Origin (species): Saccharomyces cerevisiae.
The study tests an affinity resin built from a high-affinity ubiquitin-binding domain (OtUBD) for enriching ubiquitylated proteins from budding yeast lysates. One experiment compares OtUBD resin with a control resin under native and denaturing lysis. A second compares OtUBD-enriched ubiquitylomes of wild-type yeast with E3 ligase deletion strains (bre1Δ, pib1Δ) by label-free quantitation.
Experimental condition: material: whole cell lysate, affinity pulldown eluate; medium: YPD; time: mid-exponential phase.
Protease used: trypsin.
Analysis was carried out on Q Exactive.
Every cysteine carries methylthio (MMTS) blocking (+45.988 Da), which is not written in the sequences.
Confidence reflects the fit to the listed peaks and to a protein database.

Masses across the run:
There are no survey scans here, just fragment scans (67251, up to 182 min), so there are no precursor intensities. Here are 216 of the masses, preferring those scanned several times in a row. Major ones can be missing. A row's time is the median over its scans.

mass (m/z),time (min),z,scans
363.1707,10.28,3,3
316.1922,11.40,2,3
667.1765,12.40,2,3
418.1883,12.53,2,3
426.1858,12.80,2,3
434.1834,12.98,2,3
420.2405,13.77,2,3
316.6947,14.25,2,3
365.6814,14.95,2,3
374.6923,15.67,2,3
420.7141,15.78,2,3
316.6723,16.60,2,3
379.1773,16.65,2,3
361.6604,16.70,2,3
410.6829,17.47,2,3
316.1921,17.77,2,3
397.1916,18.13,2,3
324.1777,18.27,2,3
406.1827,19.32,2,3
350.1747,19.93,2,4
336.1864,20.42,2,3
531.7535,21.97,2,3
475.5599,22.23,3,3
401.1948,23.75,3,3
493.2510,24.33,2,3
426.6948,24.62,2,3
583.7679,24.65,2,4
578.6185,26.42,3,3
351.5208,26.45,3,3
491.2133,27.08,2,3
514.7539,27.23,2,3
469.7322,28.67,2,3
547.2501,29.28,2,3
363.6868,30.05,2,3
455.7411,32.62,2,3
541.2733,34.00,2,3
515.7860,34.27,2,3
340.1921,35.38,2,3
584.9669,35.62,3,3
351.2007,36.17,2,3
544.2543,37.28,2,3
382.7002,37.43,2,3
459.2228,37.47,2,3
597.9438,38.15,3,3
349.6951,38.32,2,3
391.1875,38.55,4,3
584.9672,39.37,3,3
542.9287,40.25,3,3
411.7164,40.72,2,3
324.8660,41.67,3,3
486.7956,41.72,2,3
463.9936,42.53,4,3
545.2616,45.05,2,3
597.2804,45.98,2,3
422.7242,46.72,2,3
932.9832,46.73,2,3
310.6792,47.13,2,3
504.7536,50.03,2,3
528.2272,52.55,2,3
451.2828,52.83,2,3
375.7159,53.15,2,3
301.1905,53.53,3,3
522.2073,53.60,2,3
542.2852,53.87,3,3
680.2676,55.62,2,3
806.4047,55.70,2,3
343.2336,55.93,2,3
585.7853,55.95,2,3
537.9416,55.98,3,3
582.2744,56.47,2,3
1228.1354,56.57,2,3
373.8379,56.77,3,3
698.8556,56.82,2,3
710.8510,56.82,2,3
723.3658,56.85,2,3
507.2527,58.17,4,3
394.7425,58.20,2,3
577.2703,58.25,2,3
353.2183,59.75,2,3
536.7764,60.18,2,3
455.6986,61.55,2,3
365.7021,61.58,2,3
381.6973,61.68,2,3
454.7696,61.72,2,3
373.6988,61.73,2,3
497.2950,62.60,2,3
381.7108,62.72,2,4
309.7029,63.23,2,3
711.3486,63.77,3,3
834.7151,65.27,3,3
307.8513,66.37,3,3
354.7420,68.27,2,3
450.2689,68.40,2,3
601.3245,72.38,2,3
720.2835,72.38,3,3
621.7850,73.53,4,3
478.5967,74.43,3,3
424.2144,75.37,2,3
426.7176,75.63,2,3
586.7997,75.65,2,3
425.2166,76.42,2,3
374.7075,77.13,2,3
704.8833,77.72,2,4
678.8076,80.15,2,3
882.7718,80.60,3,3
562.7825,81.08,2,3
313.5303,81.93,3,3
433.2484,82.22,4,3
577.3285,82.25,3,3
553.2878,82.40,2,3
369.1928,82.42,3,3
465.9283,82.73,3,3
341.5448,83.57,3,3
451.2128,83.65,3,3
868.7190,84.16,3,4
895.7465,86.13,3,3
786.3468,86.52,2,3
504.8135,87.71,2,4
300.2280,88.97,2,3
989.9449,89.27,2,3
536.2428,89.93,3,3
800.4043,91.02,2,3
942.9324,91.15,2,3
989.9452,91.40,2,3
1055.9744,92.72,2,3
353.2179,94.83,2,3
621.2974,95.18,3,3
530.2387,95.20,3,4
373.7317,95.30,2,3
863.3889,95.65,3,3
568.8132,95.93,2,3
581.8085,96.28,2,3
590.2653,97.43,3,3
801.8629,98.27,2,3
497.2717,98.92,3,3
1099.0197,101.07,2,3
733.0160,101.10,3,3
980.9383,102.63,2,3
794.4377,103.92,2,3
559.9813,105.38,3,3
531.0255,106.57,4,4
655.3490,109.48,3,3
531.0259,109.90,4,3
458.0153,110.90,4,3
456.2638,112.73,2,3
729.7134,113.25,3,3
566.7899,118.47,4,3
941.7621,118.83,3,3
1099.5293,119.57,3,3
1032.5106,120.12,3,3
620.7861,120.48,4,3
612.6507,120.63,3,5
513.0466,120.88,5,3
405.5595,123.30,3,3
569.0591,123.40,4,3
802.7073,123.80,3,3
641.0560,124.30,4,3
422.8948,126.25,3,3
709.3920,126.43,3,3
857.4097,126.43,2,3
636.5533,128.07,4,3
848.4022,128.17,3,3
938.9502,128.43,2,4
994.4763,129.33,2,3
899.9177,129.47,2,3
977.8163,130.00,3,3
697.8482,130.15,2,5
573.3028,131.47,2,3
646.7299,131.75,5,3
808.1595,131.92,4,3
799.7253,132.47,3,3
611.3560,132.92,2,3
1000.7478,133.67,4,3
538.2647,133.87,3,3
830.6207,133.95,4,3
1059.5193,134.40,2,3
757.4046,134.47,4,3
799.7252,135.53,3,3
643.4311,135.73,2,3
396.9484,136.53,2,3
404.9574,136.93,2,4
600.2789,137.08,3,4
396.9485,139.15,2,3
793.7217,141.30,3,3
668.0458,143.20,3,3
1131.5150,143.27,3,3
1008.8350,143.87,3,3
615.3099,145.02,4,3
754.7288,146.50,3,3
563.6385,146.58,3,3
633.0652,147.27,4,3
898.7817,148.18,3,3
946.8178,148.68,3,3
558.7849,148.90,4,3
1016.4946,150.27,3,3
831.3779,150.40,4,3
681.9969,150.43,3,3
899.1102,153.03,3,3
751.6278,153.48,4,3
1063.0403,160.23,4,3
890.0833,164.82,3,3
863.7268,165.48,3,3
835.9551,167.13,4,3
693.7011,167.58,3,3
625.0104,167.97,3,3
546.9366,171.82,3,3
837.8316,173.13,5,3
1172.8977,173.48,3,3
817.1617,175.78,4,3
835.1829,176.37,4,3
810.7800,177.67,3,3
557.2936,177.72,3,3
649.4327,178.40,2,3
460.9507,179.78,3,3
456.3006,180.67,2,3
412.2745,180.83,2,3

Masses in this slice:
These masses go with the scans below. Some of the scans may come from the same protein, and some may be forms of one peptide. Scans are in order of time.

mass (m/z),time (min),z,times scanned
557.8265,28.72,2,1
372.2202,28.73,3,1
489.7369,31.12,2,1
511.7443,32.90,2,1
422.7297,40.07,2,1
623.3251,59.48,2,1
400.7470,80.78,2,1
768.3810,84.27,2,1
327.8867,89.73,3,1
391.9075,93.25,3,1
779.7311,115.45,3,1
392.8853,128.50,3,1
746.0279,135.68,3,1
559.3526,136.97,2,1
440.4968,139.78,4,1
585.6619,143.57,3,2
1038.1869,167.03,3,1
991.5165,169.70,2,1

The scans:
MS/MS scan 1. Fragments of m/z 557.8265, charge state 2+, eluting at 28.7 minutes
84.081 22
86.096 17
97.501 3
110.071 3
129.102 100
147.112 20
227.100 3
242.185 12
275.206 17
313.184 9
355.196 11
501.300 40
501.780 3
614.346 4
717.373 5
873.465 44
Rank 1: LKGVTDPEKK, very strong
From: GMP synthase [glutamine-hydrolyzing] (GUA1, P38625)
Assignments:
147.112	y1
275.206	y2
501.300	y4
717.373	y6
873.465	y8
242.185	b2
614.346	b6
129.102	y1-18
227.100	int. PE
355.196	int. PEK
84.081	Imm-K-17
86.096	Imm-L/I

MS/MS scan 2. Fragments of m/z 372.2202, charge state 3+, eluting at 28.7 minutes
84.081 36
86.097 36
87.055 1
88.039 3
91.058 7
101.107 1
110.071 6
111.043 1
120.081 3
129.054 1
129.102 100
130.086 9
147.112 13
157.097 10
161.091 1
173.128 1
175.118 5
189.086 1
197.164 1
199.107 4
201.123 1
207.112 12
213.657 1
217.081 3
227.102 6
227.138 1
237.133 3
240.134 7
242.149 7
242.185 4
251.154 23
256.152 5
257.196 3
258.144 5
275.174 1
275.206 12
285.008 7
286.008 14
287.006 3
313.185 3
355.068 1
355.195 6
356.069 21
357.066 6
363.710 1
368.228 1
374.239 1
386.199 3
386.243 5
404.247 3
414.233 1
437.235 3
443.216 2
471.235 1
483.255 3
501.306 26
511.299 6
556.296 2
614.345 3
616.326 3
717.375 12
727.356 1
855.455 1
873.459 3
Same neutral mass as scan 1, in a different charge state and at about the same time. Recurring here: that scan's b2, b6, y1, y2, y4, y6 and y8.
Rank 1: LKGVTDPEKK, very strong
From: GMP synthase [glutamine-hydrolyzing] (GUA1, P38625)
Assignments:
147.112	y1
275.206	y2
404.247	y3
501.306	y4
251.154	y4^2
616.326	y5
717.375	y6
873.459	y8
437.235	y8^2
242.185	b2
614.345	b6
129.102	y1-18
130.086	y1-17
257.196	y2-18
242.149	y4-18^2
855.455	y8-18
240.134	int. GVT-18
258.144	int. GVT
355.195	int. PEK
84.081	Imm-K-17
86.097	Imm-L/I
88.039	Imm-D
101.107	Imm-K

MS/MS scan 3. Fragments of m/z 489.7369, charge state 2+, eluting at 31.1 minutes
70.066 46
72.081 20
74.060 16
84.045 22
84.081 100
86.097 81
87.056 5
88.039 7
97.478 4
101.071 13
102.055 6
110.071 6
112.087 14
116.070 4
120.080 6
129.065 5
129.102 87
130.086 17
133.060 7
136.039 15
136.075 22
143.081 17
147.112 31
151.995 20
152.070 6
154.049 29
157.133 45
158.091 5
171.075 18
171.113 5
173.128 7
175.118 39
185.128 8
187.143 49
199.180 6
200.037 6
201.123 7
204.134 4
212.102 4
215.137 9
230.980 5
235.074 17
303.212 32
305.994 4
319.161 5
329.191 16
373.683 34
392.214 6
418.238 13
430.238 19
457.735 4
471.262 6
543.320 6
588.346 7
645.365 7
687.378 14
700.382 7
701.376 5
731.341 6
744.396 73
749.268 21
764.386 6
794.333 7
Rank 1: SM[Oxidation]GGSITPGR, very strong
From: Exocyst complex component EXO84 (EXO84, P38261)
Assignments:
175.118	y1
329.191	y3
430.238	y4
543.320	y5
687.378	y7
744.396	y8
235.074	b2
158.091	y1-17
171.075	b2-64
457.735	p-64^2
70.066	Imm-P
74.060	Imm-T
86.097	Imm-L/I
112.087	Imm-R-17

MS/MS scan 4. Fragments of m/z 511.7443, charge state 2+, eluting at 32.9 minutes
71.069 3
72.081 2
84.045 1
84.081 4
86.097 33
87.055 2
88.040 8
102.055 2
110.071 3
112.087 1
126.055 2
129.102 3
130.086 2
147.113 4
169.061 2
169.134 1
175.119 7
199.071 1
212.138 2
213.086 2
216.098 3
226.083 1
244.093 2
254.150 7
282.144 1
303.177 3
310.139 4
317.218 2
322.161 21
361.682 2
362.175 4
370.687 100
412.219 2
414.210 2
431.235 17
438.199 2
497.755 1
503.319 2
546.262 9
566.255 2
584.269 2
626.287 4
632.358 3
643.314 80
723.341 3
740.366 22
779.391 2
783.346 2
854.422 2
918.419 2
Rank 1: NEM[Oxidation]ESVAVK, strong
From: Ras-related protein RSR1 (RSR1, P13856)
Assignments:
147.113	y1
317.218	y3
503.319	y5
632.358	y6
779.391	y7
244.093	b2
129.102	y1-18
130.086	y1-17
226.083	b2-18
87.055	a1
216.098	a2
72.081	Imm-V
84.045	Imm-E-18
84.081	Imm-K-17
102.055	Imm-E

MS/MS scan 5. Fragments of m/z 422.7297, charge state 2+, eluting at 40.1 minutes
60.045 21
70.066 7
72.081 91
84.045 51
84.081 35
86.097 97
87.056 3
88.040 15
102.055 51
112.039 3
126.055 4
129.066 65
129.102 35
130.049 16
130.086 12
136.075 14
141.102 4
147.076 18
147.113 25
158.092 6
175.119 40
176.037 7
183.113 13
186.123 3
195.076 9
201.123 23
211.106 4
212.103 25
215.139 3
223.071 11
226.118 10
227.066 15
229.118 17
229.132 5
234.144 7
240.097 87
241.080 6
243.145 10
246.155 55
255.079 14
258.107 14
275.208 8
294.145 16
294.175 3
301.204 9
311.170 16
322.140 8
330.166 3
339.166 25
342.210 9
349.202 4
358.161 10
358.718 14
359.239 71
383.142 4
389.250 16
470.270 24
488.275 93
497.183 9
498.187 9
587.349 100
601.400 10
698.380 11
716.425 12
Rank 1: EQVEIAR, very strong
From: GMP synthase [glutamine-hydrolyzing] (GUA1, P38625)
Assignments:
175.119	y1
246.155	y2
359.239	y3
587.349	y5
294.175	y5^2
258.107	b2
158.092	y1-17
342.210	y3-17
470.270	y4-18
698.380	y6-17
349.202	y6-18^2
240.097	b2-18
241.080	b2-17
339.166	b3-18
102.055	a1
201.123	int. VE-28
211.106	int. VE-18
229.118	int. VE
72.081	Imm-V
84.045	Imm-E-18
86.097	Imm-L/I

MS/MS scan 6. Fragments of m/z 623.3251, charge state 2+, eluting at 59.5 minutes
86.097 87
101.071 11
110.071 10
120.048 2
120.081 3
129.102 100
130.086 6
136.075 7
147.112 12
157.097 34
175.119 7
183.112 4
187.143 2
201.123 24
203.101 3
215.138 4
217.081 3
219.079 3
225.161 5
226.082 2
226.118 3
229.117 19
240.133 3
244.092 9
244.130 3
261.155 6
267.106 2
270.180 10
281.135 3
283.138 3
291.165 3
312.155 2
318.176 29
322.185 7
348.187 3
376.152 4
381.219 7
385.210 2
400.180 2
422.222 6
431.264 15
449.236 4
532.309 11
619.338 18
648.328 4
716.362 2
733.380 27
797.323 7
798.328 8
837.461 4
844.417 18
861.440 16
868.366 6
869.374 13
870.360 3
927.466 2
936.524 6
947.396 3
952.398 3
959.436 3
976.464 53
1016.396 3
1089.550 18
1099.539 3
Rank 1: GVLDQNSTLGNK, very strong
From: Protein MON2 (MON2, P48563)
Assignments:
147.112	y1
261.155	y2
318.176	y3
431.264	y4
532.309	y5
619.338	y6
733.380	y7
861.440	y8
976.464	y9
1089.550	y10
157.097	b2
270.180	b3
385.210	b4
1099.539	b11
130.086	y1-17
244.130	y2-17
716.362	y7-17
844.417	y8-17
422.222	y8-18^2
959.436	y9-17
129.102	a2
187.143	int. TL-28
201.123	int. LD-28
215.138	int. TL
229.117	int. LD
244.092	int. DQ
86.097	Imm-L/I
101.071	Imm-Q

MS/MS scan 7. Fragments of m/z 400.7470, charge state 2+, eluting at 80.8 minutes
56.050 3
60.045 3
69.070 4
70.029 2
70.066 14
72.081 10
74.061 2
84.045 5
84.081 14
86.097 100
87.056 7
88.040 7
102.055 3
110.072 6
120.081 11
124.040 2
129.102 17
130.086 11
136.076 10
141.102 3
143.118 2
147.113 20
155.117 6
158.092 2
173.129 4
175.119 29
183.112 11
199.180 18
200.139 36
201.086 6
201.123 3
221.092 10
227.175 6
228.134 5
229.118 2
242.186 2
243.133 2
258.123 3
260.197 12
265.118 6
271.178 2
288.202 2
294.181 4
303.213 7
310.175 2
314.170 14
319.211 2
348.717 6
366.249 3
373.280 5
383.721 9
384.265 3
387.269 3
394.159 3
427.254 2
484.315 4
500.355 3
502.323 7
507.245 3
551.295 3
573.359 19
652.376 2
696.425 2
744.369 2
Rank 1: NLAEIIK, very strong
From: Protein MON2 (MON2, P48563)
Assignments:
147.113	y1
260.197	y2
373.280	y3
502.323	y4
573.359	y5
228.134	b2
129.102	y1-18
130.086	y1-17
242.186	y2-18
484.315	y4-18
87.056	a1
200.139	a2
271.178	a3
199.180	int. II-28
201.086	int. AE
227.175	int. II
243.133	int. EI
314.170	int. LAE
427.254	int. LAEI
84.045	Imm-E-18
84.081	Imm-K-17
86.097	Imm-L/I
102.055	Imm-E

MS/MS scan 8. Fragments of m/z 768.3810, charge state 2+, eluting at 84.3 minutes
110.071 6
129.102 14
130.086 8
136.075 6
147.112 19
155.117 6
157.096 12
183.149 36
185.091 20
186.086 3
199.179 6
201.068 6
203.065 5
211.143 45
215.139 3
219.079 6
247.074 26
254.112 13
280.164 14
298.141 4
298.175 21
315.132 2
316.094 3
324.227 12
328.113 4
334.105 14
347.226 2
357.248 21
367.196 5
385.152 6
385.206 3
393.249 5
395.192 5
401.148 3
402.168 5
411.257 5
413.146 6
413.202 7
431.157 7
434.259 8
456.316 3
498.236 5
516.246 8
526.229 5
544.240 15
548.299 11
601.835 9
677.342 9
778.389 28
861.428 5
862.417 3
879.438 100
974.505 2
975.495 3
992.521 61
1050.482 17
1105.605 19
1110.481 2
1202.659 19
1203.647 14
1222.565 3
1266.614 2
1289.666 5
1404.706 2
Rank 1: MDSPLITTENSTVK, very strong
From: Protein MON2 (MON2, P48563)
Assignments:
147.112	y1
347.226	y3
434.259	y4
548.299	y5
677.342	y6
778.389	y7
879.438	y8
992.521	y9
1105.605	y10
1202.659	y11
601.835	y11^2
1404.706	y13
247.074	b2
334.105	b3
431.157	b4
544.240	b5
129.102	y1-18
130.086	y1-17
861.428	y8-18
862.417	y8-17
974.505	y9-18
975.495	y9-17
316.094	b3-18
413.146	b4-18
526.229	b5-18
219.079	a2
516.246	a5
157.096	int. SP-28
183.149	int. PL-28
185.091	int. SP
203.065	int. DS
211.143	int. PL
215.139	int. IT
280.164	int. SPL-18
298.175	int. SPL
324.227	int. PLI
411.257	int. SPLI
413.202	int. DSPL

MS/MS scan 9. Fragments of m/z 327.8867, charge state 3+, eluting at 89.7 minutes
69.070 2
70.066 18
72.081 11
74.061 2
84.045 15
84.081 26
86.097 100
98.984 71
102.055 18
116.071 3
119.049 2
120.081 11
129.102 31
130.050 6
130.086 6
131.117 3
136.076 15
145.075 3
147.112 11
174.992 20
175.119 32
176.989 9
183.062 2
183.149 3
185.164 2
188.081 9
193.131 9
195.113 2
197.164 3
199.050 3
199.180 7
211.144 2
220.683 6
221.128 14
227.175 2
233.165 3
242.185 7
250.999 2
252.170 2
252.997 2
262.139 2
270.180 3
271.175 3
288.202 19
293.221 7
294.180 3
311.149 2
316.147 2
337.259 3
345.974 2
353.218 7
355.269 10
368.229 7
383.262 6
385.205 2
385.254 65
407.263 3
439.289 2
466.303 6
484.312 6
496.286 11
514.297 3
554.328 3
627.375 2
Rank 1: LKLIEPLR, very strong
From: GMP synthase [glutamine-hydrolyzing] (GUA1, P38625)
Assignments:
175.119	y1
288.202	y2
385.254	y3
193.131	y3^2
514.297	y4
627.375	y5
242.185	b2
355.269	b3
271.175	y2-17
368.229	y3-17
496.286	y4-18
337.259	b3-18
183.149	int. PL-28
199.180	int. LI-28
211.144	int. PL
227.175	int. LI
484.312	int. KLIE
70.066	Imm-P
84.045	Imm-E-18
84.081	Imm-K-17
86.097	Imm-L/I
102.055	Imm-E

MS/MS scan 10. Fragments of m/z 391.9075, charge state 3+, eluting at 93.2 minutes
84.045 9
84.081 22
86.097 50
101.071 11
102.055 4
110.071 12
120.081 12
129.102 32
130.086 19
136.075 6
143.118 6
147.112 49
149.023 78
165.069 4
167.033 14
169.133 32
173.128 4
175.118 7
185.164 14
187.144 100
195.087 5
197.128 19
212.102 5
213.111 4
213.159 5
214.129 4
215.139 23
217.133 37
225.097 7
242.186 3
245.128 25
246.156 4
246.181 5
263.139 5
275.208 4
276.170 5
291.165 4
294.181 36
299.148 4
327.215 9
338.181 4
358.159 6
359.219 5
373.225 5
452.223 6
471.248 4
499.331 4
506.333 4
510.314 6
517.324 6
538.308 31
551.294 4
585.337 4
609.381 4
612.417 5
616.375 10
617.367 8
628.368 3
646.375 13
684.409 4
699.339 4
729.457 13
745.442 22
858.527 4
Rank 1: TLTLVEELKK, very strong
From: Membrane-anchored lipid-binding protein LAM1 (LAM1, P38851)
Assignments:
147.112	y1
275.208	y2
646.375	y5
745.442	y6
373.225	y6^2
858.527	y7
215.139	b2
129.102	y1-18
130.086	y1-17
628.368	y5-18
197.128	b2-18
187.144	a2
358.159	int. VEE
84.045	Imm-E-18
84.081	Imm-K-17
86.097	Imm-L/I
102.055	Imm-E

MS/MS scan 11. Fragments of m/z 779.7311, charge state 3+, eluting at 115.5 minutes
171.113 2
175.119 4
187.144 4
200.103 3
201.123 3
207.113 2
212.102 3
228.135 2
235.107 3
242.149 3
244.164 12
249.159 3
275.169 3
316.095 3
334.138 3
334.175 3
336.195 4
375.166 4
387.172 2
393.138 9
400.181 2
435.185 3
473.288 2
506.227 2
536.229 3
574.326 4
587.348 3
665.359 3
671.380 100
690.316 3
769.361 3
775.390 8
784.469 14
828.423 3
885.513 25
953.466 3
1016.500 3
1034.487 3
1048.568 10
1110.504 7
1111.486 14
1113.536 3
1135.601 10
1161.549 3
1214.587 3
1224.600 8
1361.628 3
Rank 1: NPYSDLKDPATSYTLPTINAR, very strong
From: Exocyst complex component EXO84 (EXO84, P38261)
Assignments:
175.119	y1
473.288	y4
574.326	y5
671.380	y6
336.195	y6^2
784.469	y7
885.513	y8
1048.568	y9
1135.601	y10
212.102	b2
375.166	b3
690.316	b6
228.135	int. IN

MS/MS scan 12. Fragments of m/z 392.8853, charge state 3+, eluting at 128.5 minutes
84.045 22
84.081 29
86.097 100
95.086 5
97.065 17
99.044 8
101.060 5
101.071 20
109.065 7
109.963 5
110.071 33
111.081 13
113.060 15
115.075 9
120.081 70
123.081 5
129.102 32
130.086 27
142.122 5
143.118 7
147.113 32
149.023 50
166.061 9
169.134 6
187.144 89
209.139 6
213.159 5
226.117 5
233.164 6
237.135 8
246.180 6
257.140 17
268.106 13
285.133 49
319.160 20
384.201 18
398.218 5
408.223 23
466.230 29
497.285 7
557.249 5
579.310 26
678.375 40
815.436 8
Rank 1: TLFHVLFGDK, very strong
From: Membrane-anchored lipid-binding protein LAM1 (LAM1, P38851)
Assignments:
147.113	y1
319.160	y3
466.230	y4
579.310	y5
678.375	y6
815.436	y7
408.223	y7^2
129.102	y1-18
130.086	y1-17
187.144	a2
209.139	int. HV-28
213.159	int. VL
237.135	int. HV
257.140	int. FH-28
285.133	int. FH
384.201	int. FHV
398.218	int. LFH
497.285	int. LFHV
84.081	Imm-K-17
86.097	Imm-L/I
110.071	Imm-H
120.081	Imm-F

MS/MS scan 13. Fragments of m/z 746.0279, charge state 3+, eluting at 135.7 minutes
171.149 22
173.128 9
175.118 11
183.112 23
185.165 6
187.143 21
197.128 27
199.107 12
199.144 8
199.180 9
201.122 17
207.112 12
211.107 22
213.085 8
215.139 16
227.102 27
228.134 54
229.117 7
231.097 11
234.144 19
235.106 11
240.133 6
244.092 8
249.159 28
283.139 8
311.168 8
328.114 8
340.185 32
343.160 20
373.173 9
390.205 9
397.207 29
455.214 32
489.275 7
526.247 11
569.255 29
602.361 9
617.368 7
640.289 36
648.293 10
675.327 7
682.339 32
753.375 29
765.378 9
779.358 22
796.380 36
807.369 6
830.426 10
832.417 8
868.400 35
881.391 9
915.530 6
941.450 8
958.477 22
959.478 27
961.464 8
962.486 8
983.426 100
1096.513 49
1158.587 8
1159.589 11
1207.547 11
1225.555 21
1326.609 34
Rank 1: INPELDNLTEIDDLNEYSK via the M+1 peak, very strong
From: Protein MON2 (MON2, P48563)
Assignments:
234.144	y2
397.207	y3
199.107	y3^2
526.247	y4
640.289	y5
753.375	y6
868.400	y7
983.426	y8
1096.513	y9
1225.555	y10
1326.609	y11
228.134	b2
682.339	b6
796.380	b7
1207.547	y10-18
211.107	b2-17
779.358	b7-17
187.143	int. LT-28
197.128	int. LT-18
201.122	int. LD-28
213.085	int. TE-18
215.139	int. LT
227.102	int. PE
229.117	int. LD
231.097	int. TE
244.092	int. NE
340.185	int. PEL
343.160	int. LDN
455.214	int. PELD
569.255	int. PELDN

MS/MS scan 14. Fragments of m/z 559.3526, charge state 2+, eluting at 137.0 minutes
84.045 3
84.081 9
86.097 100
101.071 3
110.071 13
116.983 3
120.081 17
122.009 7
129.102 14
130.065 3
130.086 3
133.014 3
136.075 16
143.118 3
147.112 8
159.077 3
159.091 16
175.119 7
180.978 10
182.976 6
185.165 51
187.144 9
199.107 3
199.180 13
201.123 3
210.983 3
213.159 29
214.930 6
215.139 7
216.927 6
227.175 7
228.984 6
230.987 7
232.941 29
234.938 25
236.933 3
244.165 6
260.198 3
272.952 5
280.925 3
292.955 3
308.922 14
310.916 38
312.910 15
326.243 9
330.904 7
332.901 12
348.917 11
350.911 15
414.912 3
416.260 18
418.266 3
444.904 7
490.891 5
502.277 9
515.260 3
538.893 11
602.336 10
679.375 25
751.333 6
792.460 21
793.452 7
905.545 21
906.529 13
Rank 1: VLLLFNSAIK, very strong
From: Protein MON2 (MON2, P48563)
Assignments:
147.112	y1
260.198	y2
418.266	y4
679.375	y6
792.460	y7
905.545	y8
213.159	b2
326.243	b3
129.102	y1-18
130.086	y1-17
185.165	a2
84.081	Imm-K-17
86.097	Imm-L/I
120.081	Imm-F

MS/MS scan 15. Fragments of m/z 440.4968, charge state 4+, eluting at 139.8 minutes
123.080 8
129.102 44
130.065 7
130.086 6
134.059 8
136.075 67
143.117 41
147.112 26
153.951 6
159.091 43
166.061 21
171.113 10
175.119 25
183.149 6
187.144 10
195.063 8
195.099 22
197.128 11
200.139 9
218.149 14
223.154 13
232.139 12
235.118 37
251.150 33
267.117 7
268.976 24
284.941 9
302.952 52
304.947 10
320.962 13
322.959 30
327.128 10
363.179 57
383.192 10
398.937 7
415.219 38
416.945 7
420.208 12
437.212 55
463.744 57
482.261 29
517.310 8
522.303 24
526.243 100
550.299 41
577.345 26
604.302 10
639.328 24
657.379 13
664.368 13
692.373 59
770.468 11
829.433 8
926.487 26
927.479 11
Rank 1: HLGELLGIPHDLVW[Trp->Kynurenin]R, strong
From: GMP synthase [glutamine-hydrolyzing] (GUA1, P38625)
Assignments:
175.119	y1
577.345	y4
692.373	y5
829.433	y6
415.219	y6^2
926.487	y7
463.744	y7^2
251.150	b2
437.212	b4
550.299	b5
223.154	a2
522.303	a5
159.091	Imm-W

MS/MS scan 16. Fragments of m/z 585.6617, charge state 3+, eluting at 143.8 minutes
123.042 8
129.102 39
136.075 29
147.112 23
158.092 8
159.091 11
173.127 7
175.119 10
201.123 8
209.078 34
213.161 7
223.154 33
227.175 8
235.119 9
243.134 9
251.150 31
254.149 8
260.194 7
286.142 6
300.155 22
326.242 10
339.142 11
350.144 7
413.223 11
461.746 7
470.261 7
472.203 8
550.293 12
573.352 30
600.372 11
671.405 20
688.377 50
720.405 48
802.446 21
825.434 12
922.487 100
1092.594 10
Relative to scan 15, the neutral mass is about 3.99 Da lighter. Shared peaks include scan 15's b2, b5 and y1. Moved by the same mass, divided by the ion's charge: scan 15's y4 to 573.352, y5 to 688.377, y6 to 825.434, y6^2 to 413.223, y7 to 922.487.
Rank 1: HLGELLGIPHDLVWR, very strong
From: GMP synthase [glutamine-hydrolyzing] (GUA1, P38625)
Assignments:
175.119	y1
573.352	y4
688.377	y5
825.434	y6
413.223	y6^2
922.487	y7
461.746	y7^2
1092.594	y9
251.150	b2
550.293	b5
720.405	b7
158.092	y1-17
223.154	a2
213.161	int. LV
227.175	int. LL
235.119	int. PH
243.134	int. EL
300.155	int. LGE
350.144	int. PHD
159.091	Imm-W

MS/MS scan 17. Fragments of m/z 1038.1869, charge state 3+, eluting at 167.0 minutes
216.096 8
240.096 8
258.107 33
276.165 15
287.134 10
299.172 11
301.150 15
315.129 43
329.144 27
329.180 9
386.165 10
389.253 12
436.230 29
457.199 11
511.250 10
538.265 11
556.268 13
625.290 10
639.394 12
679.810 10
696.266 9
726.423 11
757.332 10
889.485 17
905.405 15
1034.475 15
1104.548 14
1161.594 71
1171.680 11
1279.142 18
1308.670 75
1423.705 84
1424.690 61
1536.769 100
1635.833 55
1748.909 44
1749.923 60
Rank 1: AAGEQVSNMFDTILVLDFGSQYSHLITR, very strong
From: GMP synthase [glutamine-hydrolyzing] (GUA1, P38625)
Assignments:
276.165	y2
389.253	y3
639.394	y5
726.423	y6
889.485	y7
1161.594	y10
1308.670	y11
1423.705	y12
1536.769	y13
1635.833	y14
1748.909	y15
1279.142	y22^2
329.144	b4
457.199	b5
556.268	b6
538.265	b6-18
625.290	b7-18
301.150	a4
216.096	int. SQ
240.096	int. EQ-18
258.107	int. EQ
315.129	int. GEQ
386.165	int. AGEQ
1749.923	y15 13C

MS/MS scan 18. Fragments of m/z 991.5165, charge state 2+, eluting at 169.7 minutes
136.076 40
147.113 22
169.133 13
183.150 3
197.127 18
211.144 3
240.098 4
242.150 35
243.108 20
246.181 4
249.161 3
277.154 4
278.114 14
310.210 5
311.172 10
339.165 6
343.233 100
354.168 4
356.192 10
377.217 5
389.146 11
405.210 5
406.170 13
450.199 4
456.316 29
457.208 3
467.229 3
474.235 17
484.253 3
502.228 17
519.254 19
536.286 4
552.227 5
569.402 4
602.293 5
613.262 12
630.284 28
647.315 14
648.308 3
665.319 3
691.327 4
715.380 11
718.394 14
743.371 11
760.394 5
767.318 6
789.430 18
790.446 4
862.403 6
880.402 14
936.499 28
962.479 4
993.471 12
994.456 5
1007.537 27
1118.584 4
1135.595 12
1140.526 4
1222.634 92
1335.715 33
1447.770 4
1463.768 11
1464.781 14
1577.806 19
Rank 1: AGLYNQISQAFACLLPVK, very strong
From: GMP synthase [glutamine-hydrolyzing] (GUA1, P38625)
Assignments:
147.113	y1
246.181	y2
343.233	y3
456.316	y4
569.402	y5
718.394	y6
789.430	y7
936.499	y8
1007.537	y9
1135.595	y10
1222.634	y11
1335.715	y12
1463.768	y13
1577.806	y14
242.150	b3
405.210	b4
519.254	b5
647.315	b6
760.394	b7
1118.584	y10-17
502.228	b5-17
630.284	b6-17
743.371	b7-17
377.217	a4
169.133	int. PV-28
183.150	int. LP-28
197.127	int. PV
211.144	int. LP
243.108	int. NQ
249.161	int. LY-28
277.154	int. LY
278.114	int. YN
310.210	int. LPV
356.192	int. NQI
406.170	int. YNQ
136.076	Imm-Y
1464.781	y13 13C

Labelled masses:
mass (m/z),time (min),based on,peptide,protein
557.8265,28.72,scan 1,LKGVTDPEKK,GUA1
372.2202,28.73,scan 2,LKGVTDPEKK,GUA1
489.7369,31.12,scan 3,SM[Oxidation]GGSITPGR,EXO84
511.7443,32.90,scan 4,NEM[Oxidation]ESVAVK,RSR1
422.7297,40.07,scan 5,EQVEIAR,GUA1
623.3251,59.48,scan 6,GVLDQNSTLGNK,MON2
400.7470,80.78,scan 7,NLAEIIK,MON2
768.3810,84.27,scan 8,MDSPLITTENSTVK,MON2
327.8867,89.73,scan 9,LKLIEPLR,GUA1
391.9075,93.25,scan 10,TLTLVEELKK,LAM1
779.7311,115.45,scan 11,NPYSDLKDPATSYTLPTINAR,EXO84
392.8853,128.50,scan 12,TLFHVLFGDK,LAM1
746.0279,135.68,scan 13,INPELDNLTEIDDLNEYSK via the M+1 peak,MON2
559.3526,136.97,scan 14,VLLLFNSAIK,MON2
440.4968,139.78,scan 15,HLGELLGIPHDLVW[Trp->Kynurenin]R,GUA1
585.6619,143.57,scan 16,HLGELLGIPHDLVWR,GUA1
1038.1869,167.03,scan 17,AAGEQVSNMFDTILVLDFGSQYSHLITR,GUA1
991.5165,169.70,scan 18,AGLYNQISQAFACLLPVK,GUA1

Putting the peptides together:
- Scans 1, 2, 5, 9, 15, 16, 17 and 18: 6 peptides of GMP synthase [glutamine-hydrolyzing] (GUA1, P38625). These scans cover residues 2-29, 294-303, 370-377, 386-400, 419-425 and 438-455 of its 525 residues.
- Scans 3 and 11: 2 peptides of Exocyst complex component EXO84 (EXO84, P38261). These scans cover residues 42-62 and 490-499 of its 753 residues.
- Scans 6, 7, 8, 13 and 14: 5 peptides of Protein MON2 (MON2, P48563). These scans cover residues 396-409, 1225-1234, 1348-1354, 1415-1433 and 1583-1594 of its 1636 residues.
- Scans 10 and 12: 2 peptides of Membrane-anchored lipid-binding protein LAM1 (LAM1, P38851). These scans cover residues 467-476 and 788-797 of its 1228 residues.